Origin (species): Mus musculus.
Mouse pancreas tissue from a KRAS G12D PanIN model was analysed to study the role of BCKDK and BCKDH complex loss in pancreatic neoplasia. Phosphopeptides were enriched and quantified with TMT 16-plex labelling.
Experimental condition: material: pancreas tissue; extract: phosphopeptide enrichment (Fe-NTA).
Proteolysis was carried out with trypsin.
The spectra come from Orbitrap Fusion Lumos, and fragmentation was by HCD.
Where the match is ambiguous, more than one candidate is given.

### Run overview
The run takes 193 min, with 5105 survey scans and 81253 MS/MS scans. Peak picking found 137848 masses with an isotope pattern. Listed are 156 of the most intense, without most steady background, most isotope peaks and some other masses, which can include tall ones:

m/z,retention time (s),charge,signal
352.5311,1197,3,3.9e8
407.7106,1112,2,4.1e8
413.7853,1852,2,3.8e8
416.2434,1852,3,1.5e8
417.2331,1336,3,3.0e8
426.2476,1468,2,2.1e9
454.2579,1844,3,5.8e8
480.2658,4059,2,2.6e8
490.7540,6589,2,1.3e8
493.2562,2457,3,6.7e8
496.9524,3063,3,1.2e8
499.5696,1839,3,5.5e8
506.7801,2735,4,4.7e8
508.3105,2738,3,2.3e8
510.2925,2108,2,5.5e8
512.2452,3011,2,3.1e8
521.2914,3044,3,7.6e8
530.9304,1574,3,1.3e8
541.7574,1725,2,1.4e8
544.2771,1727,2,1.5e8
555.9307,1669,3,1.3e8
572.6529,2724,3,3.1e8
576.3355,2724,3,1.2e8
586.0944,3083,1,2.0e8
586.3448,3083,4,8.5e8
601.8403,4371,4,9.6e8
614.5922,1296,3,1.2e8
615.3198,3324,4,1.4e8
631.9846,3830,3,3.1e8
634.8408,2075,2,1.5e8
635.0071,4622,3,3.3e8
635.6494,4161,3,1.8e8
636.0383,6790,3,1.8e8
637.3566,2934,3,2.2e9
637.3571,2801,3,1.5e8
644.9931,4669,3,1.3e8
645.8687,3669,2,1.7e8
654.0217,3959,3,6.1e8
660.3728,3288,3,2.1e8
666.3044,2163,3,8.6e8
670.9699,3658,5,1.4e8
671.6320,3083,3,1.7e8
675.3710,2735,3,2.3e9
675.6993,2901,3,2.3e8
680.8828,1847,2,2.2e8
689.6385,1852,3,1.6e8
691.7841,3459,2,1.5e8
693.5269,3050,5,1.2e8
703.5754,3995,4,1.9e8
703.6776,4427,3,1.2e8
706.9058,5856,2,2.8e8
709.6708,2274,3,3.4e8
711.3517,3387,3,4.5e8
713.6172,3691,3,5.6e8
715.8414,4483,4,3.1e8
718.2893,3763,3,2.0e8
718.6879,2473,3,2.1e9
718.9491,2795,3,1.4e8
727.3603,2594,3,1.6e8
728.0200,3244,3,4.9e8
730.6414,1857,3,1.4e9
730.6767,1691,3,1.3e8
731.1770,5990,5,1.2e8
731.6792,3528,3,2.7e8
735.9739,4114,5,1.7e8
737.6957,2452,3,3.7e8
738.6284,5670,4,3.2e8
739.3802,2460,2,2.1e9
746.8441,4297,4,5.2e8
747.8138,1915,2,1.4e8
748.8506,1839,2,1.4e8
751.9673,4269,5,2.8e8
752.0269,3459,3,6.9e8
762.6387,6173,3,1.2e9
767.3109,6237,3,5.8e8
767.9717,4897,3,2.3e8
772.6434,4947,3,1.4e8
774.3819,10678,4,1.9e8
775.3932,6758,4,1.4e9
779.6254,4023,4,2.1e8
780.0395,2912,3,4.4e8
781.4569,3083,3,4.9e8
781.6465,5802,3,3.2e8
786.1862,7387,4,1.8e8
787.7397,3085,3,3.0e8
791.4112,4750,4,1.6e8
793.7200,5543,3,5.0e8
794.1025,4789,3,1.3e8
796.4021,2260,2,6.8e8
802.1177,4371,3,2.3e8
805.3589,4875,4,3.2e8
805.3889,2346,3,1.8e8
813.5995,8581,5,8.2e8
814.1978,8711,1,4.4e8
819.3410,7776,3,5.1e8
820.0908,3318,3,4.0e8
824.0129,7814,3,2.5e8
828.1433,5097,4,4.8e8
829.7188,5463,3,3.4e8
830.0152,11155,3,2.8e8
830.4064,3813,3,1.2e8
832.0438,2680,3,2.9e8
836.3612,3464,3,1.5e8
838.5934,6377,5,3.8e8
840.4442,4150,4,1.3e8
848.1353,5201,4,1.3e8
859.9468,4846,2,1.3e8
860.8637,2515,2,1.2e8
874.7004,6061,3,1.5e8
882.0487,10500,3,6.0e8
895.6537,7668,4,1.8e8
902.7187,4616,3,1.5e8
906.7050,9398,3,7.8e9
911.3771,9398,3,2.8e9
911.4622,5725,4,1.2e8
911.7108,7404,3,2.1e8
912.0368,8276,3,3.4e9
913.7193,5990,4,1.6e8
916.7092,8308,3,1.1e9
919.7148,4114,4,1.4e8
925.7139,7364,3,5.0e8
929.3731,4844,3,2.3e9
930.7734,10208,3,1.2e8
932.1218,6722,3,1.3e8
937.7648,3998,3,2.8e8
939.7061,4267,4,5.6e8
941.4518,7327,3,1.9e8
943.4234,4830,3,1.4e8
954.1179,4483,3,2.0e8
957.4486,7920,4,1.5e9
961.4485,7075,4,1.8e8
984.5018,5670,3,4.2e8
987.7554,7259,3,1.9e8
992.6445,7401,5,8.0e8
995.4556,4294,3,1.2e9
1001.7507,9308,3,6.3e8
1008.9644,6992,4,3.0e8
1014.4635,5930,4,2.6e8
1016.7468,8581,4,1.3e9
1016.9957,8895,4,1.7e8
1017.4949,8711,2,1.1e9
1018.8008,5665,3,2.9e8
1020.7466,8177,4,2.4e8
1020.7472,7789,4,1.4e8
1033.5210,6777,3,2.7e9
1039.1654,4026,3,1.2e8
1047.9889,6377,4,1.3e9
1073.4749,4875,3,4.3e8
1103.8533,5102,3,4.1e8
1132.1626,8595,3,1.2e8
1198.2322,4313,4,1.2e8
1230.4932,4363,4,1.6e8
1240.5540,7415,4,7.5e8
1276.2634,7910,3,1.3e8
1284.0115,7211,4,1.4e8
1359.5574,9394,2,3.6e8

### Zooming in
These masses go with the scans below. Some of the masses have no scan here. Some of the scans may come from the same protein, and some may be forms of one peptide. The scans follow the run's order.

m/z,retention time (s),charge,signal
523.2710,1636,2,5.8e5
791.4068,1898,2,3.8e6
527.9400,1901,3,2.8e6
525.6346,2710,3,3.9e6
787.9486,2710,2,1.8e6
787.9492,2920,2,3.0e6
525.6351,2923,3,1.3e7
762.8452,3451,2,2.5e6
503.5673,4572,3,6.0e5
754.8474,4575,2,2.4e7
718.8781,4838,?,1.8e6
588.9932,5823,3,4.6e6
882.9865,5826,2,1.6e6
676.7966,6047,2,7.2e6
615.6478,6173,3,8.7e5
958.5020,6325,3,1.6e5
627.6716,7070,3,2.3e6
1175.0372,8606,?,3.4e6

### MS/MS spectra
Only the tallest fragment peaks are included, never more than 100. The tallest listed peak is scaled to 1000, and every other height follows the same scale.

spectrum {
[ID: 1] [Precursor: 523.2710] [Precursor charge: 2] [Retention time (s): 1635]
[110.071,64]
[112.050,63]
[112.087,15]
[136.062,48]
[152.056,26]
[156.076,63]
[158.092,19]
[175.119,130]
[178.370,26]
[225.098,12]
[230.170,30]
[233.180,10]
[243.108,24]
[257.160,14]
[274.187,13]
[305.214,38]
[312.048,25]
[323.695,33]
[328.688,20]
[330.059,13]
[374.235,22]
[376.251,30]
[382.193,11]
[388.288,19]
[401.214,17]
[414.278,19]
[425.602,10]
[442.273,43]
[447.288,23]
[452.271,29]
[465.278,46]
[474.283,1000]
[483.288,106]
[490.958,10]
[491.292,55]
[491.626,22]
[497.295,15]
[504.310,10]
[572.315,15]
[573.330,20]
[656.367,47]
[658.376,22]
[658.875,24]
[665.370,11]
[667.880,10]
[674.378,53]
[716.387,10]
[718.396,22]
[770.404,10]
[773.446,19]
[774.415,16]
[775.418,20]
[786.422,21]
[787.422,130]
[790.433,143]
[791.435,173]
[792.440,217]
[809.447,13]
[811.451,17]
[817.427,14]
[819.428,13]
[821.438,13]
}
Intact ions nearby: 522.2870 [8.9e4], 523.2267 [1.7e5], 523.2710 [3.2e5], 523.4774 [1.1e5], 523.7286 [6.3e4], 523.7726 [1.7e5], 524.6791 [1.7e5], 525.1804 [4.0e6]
Candidate: (tmtpro)-AAGS(ph)TVR - 0.85 or (tmtpro)-AAGST(ph)VR - 0.10
Assignments, taking the likeliest candidate:
112.087	R-NH3 immonium
158.092	y1-NH3
175.119	y1
257.160	y2-NH3
274.187	y2
305.214	whole tag
376.251	b1
447.288	b2
474.283	p-H3PO4++
504.310	b3
572.315	y6-H3PO4
573.330	b4-H3PO4
674.378	b5-H3PO4
773.446	b6-H3PO4

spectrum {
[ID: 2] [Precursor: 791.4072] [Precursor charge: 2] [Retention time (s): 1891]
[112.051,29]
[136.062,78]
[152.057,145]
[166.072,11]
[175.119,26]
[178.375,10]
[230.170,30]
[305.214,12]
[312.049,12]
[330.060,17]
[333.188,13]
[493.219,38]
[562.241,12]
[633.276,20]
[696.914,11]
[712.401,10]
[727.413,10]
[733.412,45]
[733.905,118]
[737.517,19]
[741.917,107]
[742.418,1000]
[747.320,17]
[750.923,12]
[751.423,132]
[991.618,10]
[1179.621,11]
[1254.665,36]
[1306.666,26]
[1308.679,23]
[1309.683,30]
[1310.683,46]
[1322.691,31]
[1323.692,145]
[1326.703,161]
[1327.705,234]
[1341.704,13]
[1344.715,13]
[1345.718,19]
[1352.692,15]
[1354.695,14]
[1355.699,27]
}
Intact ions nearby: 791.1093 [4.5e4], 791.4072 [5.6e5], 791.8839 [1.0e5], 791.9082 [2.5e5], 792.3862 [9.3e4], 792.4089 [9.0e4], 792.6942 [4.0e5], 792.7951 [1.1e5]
Candidate: (tmtpro)-K(tmtpro)NAS(ph)C(cam)GTR - 0.99
Assignments:
175.119	y1
305.214	whole tag
333.188	y3
493.219	y4
562.241	y5-H3PO4
633.276	y6-H3PO4
737.517	b1
742.418	p-H3PO4++
747.320	y7-H3PO4
991.618	b4-H3PO4

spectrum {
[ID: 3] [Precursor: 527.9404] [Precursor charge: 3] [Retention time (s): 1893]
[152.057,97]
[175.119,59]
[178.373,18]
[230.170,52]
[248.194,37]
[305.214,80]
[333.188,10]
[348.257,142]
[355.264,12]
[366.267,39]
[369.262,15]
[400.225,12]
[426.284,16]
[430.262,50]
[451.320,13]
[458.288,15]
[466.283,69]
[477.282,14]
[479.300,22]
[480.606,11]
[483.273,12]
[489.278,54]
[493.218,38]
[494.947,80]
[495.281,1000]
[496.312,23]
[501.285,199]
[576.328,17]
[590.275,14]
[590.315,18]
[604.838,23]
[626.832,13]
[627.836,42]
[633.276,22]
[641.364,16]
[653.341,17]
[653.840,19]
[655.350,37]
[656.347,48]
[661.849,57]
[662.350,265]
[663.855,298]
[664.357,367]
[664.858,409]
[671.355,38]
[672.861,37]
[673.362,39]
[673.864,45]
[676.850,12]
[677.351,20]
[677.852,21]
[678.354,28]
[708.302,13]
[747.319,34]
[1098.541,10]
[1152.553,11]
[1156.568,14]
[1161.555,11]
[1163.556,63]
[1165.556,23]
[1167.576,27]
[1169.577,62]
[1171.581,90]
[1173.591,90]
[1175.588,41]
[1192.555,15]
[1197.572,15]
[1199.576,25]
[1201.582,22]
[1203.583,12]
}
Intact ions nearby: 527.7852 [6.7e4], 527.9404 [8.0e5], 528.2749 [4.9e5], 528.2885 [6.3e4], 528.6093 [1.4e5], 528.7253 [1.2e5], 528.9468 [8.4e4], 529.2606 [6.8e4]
Same neutral mass as scan 2, at another charge and at about the same time. Recurring here: scan 2's y1, y3 and y4.
Candidate: (tmtpro)-K(tmtpro)NAS(ph)C(cam)GTR - 0.99
Assignments:
175.119	y1
305.214	whole tag
333.188	y3
369.262	b1++
426.284	b2++
493.218	y4
495.281	p-H3PO4+++
496.312	b4-H3PO4++
576.328	b5-H3PO4++
604.838	b6-H3PO4++
633.276	y6-H3PO4
747.319	y7-H3PO4

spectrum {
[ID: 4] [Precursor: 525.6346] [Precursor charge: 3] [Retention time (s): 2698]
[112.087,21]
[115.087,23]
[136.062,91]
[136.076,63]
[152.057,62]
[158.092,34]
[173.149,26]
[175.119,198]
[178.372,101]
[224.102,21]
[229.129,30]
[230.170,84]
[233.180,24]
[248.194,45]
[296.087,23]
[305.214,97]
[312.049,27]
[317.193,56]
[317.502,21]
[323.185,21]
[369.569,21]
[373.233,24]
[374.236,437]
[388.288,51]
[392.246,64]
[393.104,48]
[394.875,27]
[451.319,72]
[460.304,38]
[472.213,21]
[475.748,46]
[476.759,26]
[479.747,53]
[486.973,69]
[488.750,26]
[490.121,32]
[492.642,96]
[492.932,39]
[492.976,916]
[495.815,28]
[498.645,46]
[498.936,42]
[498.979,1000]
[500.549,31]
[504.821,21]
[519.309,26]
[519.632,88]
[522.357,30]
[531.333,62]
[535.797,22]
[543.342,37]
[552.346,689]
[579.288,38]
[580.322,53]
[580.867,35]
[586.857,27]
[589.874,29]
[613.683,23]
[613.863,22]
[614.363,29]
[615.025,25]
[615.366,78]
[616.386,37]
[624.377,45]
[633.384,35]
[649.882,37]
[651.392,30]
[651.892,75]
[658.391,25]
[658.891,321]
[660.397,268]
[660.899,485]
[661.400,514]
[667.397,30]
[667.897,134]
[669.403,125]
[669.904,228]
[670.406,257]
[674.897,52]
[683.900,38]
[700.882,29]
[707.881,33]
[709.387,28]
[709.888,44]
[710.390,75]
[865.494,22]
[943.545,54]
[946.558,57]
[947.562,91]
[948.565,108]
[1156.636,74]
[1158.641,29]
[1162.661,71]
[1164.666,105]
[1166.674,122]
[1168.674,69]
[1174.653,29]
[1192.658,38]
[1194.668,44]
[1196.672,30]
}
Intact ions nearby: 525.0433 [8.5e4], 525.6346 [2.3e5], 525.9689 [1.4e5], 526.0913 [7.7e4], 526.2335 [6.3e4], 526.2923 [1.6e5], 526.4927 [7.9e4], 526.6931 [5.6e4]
Candidate: (tmtpro)-S(ph)PSK(tmtpro)AVAAR - 0.90 or (tmtpro)-SPS(ph)K(tmtpro)AVAAR - 0.05
Assignments, taking the likeliest candidate:
112.087	R-NH3 immonium
158.092	y1-NH3
175.119	y1
229.129	y2-NH3
305.214	whole tag
317.193	y3
460.304	y6++
472.213	b1
492.976	p-H3PO4+++
495.815	b4-H3PO4++
519.632	p-H2O+++
531.333	b5-H3PO4++
535.797	b4-H2O++
543.342	y8-H2O++
552.346	y8++
580.322	b5++
580.867	b6-H3PO4++
616.386	b7-H3PO4++

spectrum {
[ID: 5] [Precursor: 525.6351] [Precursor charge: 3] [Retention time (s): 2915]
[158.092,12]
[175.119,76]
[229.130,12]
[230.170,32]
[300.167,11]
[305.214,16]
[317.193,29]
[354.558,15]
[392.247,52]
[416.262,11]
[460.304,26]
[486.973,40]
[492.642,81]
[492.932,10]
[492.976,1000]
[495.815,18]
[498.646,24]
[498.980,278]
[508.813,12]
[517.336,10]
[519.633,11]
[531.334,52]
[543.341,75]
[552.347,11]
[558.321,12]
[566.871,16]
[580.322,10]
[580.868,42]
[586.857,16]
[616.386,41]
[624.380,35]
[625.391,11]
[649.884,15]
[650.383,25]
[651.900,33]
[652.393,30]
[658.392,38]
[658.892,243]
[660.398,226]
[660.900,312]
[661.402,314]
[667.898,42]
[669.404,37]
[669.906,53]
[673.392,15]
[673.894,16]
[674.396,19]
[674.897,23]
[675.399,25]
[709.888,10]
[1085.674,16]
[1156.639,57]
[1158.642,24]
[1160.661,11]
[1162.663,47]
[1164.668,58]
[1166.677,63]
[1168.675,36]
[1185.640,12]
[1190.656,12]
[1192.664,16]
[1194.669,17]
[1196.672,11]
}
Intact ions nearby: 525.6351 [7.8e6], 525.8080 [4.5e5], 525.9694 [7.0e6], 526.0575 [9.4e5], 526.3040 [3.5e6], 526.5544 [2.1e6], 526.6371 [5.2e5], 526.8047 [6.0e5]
The same precursor as scan 4, but 4 min later. A modification may sit on another residue here, which would move the fragments between the two sites. The peaks in common include that scan's b5++, y1, y3 and y6++.
Candidate: (tmtpro)-SPS(ph)K(tmtpro)AVAAR - 0.90 or (tmtpro)-S(ph)PSK(tmtpro)AVAAR - 0.05
Assignments, taking the likeliest candidate:
158.092	y1-NH3
175.119	y1
229.130	y2-NH3
300.167	y3-NH3
305.214	whole tag
317.193	y3
392.247	b1
416.262	y4
460.304	y6++
492.976	p-H3PO4+++
495.815	b4-H3PO4++
519.633	p-H2O+++
531.334	b5-H3PO4++
543.341	y8-H3PO4++
558.321	b3-H3PO4
580.322	b5++
580.868	b6-H3PO4++
616.386	b7-H3PO4++
651.900	b8-H3PO4++
1085.674	y8-H3PO4

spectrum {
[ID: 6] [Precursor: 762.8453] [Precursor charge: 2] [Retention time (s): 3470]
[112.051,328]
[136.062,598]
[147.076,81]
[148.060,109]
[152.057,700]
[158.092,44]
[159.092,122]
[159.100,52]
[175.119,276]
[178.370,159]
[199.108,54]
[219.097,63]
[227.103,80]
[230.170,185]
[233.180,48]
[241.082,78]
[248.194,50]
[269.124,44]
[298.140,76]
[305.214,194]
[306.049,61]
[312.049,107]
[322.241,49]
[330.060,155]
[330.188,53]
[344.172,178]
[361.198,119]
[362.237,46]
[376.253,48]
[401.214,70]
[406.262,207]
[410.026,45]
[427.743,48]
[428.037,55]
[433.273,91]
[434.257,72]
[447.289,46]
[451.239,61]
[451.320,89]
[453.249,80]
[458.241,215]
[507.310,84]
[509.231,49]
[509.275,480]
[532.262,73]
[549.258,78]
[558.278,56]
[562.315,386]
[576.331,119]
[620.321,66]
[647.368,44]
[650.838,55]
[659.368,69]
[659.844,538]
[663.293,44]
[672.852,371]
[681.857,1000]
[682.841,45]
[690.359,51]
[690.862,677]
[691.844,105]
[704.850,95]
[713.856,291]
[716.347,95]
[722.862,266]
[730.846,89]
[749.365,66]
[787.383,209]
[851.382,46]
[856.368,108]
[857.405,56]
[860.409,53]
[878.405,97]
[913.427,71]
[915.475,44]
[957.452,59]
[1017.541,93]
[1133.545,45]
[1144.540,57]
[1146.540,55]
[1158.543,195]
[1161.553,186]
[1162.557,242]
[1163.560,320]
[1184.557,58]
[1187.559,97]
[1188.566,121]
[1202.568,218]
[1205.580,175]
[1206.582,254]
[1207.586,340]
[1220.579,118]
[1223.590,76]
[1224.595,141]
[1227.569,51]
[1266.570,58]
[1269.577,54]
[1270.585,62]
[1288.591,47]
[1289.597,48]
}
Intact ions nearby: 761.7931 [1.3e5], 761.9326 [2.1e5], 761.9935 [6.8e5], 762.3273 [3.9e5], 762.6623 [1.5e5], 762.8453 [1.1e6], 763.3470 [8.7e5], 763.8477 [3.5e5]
Candidate: (tmtpro)-TTS(ph)AGTGGM(ox)WR - 0.85 or another sequence or form - 0.15
Assignments:
158.092	y1-NH3
159.092	W immonium
175.119	y1
305.214	whole tag
344.172	y2-NH3
361.198	y2
406.262	b1
507.310	b2
558.278	y5-CH4SO
576.331	b3-H3PO4
647.368	b4-H3PO4
713.856	p-H3PO4++
716.347	y7-CH4SO
730.846	p-CH4SO++
787.383	y8-CH4SO
851.382	y8

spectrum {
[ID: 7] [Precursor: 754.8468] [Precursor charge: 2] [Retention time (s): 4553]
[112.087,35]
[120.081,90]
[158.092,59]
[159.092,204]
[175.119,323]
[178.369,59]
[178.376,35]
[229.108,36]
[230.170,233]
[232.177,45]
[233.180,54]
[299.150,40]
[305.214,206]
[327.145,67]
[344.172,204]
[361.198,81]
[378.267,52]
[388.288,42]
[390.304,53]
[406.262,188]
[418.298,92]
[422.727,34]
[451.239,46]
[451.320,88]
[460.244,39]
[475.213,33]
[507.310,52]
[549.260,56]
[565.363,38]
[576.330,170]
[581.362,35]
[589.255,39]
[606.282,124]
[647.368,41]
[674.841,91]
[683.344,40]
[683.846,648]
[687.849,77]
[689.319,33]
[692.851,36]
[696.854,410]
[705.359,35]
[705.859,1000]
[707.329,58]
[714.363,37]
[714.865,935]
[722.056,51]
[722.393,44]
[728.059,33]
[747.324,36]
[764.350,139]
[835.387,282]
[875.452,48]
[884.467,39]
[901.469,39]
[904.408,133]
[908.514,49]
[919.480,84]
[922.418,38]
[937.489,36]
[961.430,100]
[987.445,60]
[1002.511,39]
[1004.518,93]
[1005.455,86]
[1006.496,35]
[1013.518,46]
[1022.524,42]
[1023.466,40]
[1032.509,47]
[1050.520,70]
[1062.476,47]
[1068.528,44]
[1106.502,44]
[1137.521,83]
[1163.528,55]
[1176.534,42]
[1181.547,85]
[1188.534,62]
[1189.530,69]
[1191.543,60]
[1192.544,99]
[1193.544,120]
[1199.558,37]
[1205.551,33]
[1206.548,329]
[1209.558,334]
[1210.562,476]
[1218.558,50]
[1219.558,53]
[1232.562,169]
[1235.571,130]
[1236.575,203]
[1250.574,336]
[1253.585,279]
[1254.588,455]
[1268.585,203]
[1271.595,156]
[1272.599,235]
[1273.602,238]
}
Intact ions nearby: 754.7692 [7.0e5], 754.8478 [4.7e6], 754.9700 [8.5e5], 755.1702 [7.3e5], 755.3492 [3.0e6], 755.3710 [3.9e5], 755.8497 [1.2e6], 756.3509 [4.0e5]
Against scan 6, the neutral mass is about 16.00 Da lighter. Recurring here: that scan's b1, b2, y1 and y2. Moved by the same mass: that scan's y8 to 835.387.
Candidate: (tmtpro)-TTS(ph)AGTGGMWR - 0.98
Assignments:
112.087	R-NH3 immonium
158.092	y1-NH3
159.092	W immonium
175.119	y1
305.214	whole tag
344.172	y2-NH3
361.198	y2
378.267	a1
406.262	b1
475.213	y3-NH3
507.310	b2
549.260	y4
576.330	b3-H3PO4
589.255	y5-NH3
606.282	y5
647.368	b4-H3PO4
689.319	y6-H2O
705.859	p-H3PO4++
707.329	y6
747.324	y7-NH3
764.350	y7
835.387	y8
904.408	y9-H3PO4
919.480	b8-H3PO4
1005.455	y10-H3PO4
1050.520	b9-H3PO4

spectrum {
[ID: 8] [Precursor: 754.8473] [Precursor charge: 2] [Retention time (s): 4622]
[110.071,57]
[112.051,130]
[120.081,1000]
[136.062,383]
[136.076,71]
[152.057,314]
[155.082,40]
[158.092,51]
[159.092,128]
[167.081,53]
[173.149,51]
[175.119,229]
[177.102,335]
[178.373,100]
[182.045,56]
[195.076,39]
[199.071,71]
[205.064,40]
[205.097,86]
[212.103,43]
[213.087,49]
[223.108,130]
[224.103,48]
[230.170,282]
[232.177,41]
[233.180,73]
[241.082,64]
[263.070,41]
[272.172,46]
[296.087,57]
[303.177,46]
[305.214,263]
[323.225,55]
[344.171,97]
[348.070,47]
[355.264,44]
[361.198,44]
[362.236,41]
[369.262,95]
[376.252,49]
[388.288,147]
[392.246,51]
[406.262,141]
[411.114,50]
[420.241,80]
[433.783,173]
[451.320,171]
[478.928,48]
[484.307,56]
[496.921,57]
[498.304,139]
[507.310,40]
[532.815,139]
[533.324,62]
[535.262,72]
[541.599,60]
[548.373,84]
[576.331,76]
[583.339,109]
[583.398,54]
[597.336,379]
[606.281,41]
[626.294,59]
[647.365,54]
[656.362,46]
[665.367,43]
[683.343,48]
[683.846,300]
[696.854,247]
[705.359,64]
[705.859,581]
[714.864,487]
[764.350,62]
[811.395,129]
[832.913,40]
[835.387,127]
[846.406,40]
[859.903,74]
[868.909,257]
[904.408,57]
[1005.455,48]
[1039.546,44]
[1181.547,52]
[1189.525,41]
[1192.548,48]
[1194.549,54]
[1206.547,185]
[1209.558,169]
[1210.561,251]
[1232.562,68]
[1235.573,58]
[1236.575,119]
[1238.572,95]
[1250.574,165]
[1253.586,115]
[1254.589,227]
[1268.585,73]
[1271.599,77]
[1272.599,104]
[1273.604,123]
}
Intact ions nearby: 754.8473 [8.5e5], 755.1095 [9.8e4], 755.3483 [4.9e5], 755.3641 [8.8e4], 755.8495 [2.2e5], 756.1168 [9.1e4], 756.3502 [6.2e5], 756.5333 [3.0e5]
Same precursor as scan 7. The peaks in common include scan 7's b1, b2, y1, y2, y5, y7 and y8.
Candidate: (tmtpro)-TTS(ph)AGTGGMWR - 0.85 or another sequence or form - 0.15
Assignments:
158.092	y1-NH3
159.092	W immonium
175.119	y1
305.214	whole tag
344.171	y2-NH3
361.198	y2
406.262	b1
507.310	b2
576.331	b3-H3PO4
606.281	y5
647.365	b4-H3PO4
705.859	p-H3PO4++
764.350	y7
835.387	y8
904.408	y9-H3PO4
1005.455	y10-H3PO4

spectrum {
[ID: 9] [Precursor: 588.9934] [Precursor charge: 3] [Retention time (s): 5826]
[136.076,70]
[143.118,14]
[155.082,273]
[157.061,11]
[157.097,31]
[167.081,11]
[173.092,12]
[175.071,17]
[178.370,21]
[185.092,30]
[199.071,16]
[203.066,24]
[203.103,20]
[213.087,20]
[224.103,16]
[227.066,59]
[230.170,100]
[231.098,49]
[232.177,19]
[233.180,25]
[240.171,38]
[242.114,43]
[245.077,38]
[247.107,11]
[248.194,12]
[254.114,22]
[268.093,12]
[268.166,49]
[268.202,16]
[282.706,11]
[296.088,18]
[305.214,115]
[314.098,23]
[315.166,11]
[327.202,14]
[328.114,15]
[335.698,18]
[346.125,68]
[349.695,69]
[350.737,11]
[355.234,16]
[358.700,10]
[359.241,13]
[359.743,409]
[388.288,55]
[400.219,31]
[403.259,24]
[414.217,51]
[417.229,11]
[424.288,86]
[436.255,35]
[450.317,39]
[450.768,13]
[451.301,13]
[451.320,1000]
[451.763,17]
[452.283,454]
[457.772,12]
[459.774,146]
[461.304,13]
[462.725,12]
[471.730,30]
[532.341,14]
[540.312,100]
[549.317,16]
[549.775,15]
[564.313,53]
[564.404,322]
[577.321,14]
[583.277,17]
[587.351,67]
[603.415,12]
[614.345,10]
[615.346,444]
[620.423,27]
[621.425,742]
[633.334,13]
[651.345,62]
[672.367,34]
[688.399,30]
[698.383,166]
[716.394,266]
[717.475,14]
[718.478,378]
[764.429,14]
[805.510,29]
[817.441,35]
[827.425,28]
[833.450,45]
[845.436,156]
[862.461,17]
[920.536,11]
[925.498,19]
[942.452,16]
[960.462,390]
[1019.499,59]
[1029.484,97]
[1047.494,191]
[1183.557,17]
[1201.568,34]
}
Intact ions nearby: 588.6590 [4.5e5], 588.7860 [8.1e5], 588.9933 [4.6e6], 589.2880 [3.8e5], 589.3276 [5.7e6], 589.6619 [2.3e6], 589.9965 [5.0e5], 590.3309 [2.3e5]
Candidate: (tmtpro)-FYTEDSPGLK(tmtpro) - 0.99
Assignments:
136.076	Y immonium
155.082	PG internal
157.097	SP-CO internal
167.081	SP-H2O internal
175.071	DS-CO internal
185.092	SP internal
203.066	DS internal
203.103	TE-CO internal
213.087	TE-H2O internal
224.103	SPG-H2O internal
227.066	ED-H2O internal
231.098	TE internal
242.114	SPG internal
245.077	ED internal
268.166	PGL internal
282.706	y2++
305.214	whole tag
328.114	TED-H2O internal
346.125	TED internal
359.743	y4++
403.259	y5++
424.288	a1
451.320	y1
451.763	y6-H2O++
452.283	b1
564.404	y2
587.351	a2
603.415	y3-H2O
615.346	b2
621.425	y3
688.399	a3
698.383	b3-H2O
716.394	b3
718.478	y4
805.510	y5
817.441	a4
827.425	b4-H2O
845.436	b4
920.536	y6
942.452	b5-H2O
960.462	b5
1019.499	a6
1029.484	b6-H2O
1047.494	b6
1183.557	b8-H2O
1201.568	b8

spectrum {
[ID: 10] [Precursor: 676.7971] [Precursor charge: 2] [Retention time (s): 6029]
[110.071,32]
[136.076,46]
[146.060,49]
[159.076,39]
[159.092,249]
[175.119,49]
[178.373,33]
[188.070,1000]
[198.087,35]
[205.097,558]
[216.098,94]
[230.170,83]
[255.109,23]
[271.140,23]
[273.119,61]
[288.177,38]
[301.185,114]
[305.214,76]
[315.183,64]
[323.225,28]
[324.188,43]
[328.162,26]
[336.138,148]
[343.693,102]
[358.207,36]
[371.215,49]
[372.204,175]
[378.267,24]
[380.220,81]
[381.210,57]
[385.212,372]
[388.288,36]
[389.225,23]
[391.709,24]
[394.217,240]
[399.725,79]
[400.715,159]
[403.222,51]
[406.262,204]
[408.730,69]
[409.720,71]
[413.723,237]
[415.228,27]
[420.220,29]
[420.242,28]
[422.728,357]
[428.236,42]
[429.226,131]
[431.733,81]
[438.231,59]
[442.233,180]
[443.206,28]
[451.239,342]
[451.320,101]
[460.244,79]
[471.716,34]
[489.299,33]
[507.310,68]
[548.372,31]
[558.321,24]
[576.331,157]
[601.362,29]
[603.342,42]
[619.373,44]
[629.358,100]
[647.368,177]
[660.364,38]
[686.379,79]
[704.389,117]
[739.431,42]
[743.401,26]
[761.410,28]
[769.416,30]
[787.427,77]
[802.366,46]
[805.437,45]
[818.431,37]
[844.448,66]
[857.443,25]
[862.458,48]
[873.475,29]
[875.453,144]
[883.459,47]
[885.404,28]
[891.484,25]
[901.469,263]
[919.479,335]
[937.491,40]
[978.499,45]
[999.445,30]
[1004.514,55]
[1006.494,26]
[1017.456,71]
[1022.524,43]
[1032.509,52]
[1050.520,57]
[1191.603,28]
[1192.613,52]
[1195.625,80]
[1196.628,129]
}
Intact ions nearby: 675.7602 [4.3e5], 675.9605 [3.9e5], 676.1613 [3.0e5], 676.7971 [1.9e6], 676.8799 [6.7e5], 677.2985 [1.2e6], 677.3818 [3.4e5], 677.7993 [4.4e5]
Compared with scan 7, this peptide measures about 156.10 Da lighter. Recurring here: that scan's b1 and b2. Shifted by that mass: that scan's y2 to 205.097 (y1 here).
Candidate: (tmtpro)-TTS(ph)AGTGGMW - 0.98
Assignments:
159.092	W immonium
198.087	GTG-H2O internal
205.097	y1
216.098	GTG internal
273.119	GTGG internal
305.214	whole tag
336.138	y2
378.267	a1
406.262	b1
489.299	b2-H2O
507.310	b2
576.331	b3-H3PO4
647.368	b4-H3PO4
704.389	b5-H3PO4
802.366	b5
805.437	b6-H3PO4
862.458	b7-H3PO4
885.404	b6-H2O
919.479	b8-H3PO4
999.445	b8-H2O
1017.456	b8
1050.520	b9-H3PO4

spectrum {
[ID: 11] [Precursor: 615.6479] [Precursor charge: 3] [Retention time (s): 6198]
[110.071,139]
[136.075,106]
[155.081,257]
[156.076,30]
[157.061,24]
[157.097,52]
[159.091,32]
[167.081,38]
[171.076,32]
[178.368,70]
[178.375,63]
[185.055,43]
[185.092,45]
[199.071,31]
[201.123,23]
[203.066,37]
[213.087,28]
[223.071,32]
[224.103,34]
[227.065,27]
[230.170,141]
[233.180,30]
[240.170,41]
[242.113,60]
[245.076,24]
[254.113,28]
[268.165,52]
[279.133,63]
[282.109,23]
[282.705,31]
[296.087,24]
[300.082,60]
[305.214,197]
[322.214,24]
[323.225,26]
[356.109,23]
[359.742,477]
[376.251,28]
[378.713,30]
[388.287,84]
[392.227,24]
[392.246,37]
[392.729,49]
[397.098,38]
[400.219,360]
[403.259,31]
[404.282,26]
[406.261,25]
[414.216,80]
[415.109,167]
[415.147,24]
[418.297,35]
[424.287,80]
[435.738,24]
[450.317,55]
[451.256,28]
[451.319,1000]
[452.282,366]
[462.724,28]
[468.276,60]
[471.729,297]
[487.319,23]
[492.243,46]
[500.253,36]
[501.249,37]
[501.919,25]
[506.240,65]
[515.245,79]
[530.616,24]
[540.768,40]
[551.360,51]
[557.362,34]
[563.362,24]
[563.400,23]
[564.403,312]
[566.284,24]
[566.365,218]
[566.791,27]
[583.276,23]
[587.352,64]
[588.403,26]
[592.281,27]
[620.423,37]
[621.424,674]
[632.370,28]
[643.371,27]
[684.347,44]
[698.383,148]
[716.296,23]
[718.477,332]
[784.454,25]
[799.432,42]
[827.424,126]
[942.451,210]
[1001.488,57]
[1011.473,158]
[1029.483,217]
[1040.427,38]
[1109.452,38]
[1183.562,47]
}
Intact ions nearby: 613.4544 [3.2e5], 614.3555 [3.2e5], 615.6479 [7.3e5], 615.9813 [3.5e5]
Compared with scan 9, this peptide measures about 79.96 Da heavier. The peaks in common include that scan's b1, y1, y2, y2++, y3, y4, y4++ and y5++. Moved by the same mass: that scan's b5 to 1040.427.
Candidate: (tmtpro)-FYT(ph)EDSPGLK(tmtpro) - 0.98
Assignments:
136.075	Y immonium
155.081	PG internal
157.097	SP-CO internal
167.081	SP-H2O internal
185.055	DS-H2O internal
185.092	SP internal
203.066	DS internal
224.103	SPG-H2O internal
227.065	ED-H2O internal
242.113	SPG internal
245.076	ED internal
268.165	PGL internal
282.705	y2++
305.214	whole tag
359.742	y4++
403.259	y5++
424.287	a1
451.319	y1
452.282	b1
564.403	y2
587.352	a2
621.424	y3
698.383	b3-H3PO4
718.477	y4
827.424	b4-H3PO4
942.451	b5-H3PO4
1029.483	b6-H3PO4
1040.427	b5
1109.452	b6-H2O
1183.562	b8-H3PO4

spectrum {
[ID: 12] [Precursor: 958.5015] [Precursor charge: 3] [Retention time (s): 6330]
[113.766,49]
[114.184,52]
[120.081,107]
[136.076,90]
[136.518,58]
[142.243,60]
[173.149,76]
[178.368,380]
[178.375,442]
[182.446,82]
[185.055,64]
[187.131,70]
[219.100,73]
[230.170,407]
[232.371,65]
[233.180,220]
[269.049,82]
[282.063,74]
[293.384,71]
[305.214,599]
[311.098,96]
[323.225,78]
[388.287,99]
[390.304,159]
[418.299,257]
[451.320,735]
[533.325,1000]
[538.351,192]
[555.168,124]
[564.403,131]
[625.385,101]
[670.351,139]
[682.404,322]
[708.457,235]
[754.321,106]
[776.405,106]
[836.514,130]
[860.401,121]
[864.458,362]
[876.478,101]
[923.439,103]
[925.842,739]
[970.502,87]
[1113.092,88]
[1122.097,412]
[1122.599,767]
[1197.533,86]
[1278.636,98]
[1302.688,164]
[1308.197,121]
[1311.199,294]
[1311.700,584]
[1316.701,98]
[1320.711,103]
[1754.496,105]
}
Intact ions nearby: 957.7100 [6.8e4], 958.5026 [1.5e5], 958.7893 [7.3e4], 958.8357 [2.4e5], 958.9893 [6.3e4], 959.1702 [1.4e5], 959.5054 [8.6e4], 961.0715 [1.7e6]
Candidate: unidentified

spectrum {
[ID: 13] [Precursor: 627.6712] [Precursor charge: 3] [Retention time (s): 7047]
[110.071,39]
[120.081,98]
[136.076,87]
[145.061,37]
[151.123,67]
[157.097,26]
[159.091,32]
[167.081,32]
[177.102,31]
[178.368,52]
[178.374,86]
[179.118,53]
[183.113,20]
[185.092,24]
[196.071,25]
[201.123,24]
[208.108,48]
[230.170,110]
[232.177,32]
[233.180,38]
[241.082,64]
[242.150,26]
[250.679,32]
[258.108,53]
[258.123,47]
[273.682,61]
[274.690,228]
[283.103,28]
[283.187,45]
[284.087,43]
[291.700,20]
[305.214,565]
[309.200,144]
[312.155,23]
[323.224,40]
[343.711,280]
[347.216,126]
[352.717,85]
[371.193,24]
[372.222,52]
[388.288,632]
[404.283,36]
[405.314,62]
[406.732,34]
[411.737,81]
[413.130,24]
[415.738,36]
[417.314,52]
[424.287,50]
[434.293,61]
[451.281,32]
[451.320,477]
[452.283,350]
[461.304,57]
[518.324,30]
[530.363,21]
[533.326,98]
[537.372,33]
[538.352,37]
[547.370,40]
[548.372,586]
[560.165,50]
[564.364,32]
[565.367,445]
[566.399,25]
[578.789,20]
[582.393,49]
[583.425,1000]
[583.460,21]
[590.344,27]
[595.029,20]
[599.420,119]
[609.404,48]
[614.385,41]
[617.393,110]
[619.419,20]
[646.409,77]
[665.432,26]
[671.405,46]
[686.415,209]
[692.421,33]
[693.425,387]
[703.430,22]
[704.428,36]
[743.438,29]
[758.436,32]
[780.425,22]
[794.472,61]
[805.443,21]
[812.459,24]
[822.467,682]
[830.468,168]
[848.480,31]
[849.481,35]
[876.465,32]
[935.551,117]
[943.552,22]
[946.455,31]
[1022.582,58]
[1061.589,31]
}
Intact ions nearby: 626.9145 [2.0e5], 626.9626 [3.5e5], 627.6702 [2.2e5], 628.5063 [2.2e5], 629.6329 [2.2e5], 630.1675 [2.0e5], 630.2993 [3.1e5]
Candidate: (tmtpro)-FIQELSGSS(ph)PK(tmtpro) - 0.98
Assignments:
120.081	F immonium
145.061	SG internal
183.113	LS-H2O internal
201.123	LS internal
242.150	IQ internal
258.108	QE internal
274.690	y2++
305.214	whole tag
309.200	y3-H3PO4++
352.717	y4-H3PO4++
371.193	IQE internal
424.287	a1
434.293	y1-NH3
451.320	y1
452.283	b1
530.363	y2-H2O
537.372	a2
548.372	y2
565.367	b2
617.393	y3-H3PO4
665.432	a3
693.425	b3
704.428	y4-H3PO4
794.472	a4
805.443	b4-NH3
822.467	b4
848.480	y6-H3PO4
935.551	b5
946.455	y6
1022.582	b6
1061.589	b7-H2O

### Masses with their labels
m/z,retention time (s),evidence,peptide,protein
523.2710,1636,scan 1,(tmtpro)-AAGS(ph)TVR (site uncertain),Sec61b
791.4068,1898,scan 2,(tmtpro)-K(tmtpro)NAS(ph)C(cam)GTR,Sec61b
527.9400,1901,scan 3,(tmtpro)-K(tmtpro)NAS(ph)C(cam)GTR,Sec61b
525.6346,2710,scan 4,(tmtpro)-S(ph)PSK(tmtpro)AVAAR (site uncertain),Sec61b
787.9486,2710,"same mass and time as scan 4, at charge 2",(tmtpro)-S(ph)PSK(tmtpro)AVAAR (site uncertain),Sec61b
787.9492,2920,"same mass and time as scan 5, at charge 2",(tmtpro)-SPS(ph)K(tmtpro)AVAAR (site uncertain),Sec61b
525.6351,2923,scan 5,(tmtpro)-SPS(ph)K(tmtpro)AVAAR (site uncertain),Sec61b
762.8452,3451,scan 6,(tmtpro)-TTS(ph)AGTGGM(ox)WR,Sec61b
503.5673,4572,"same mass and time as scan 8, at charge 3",(tmtpro)-TTS(ph)AGTGGMWR,Sec61b
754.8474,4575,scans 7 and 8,(tmtpro)-TTS(ph)AGTGGMWR,Sec61b
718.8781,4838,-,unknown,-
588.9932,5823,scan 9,(tmtpro)-FYTEDSPGLK(tmtpro),Sec61b
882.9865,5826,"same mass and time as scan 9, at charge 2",(tmtpro)-FYTEDSPGLK(tmtpro),Sec61b
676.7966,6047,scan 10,(tmtpro)-TTS(ph)AGTGGMW,Sec61b
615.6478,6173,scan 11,(tmtpro)-FYT(ph)EDSPGLK(tmtpro),Sec61b
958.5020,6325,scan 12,unknown,-
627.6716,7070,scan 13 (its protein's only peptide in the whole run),(tmtpro)-FIQELSGSS(ph)PK(tmtpro),Tfap4 (rests on one peptide)
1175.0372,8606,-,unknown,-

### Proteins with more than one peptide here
- Scans 1, 2, 3, 4, 5, 6, 7, 8, 9, 10 and 11: 6 peptides of Protein transport protein Sec61 subunit beta (Sec61b, Q9CQS8). These scans cover residues 17-32, 35-42 and 47-67 of its 96 residues.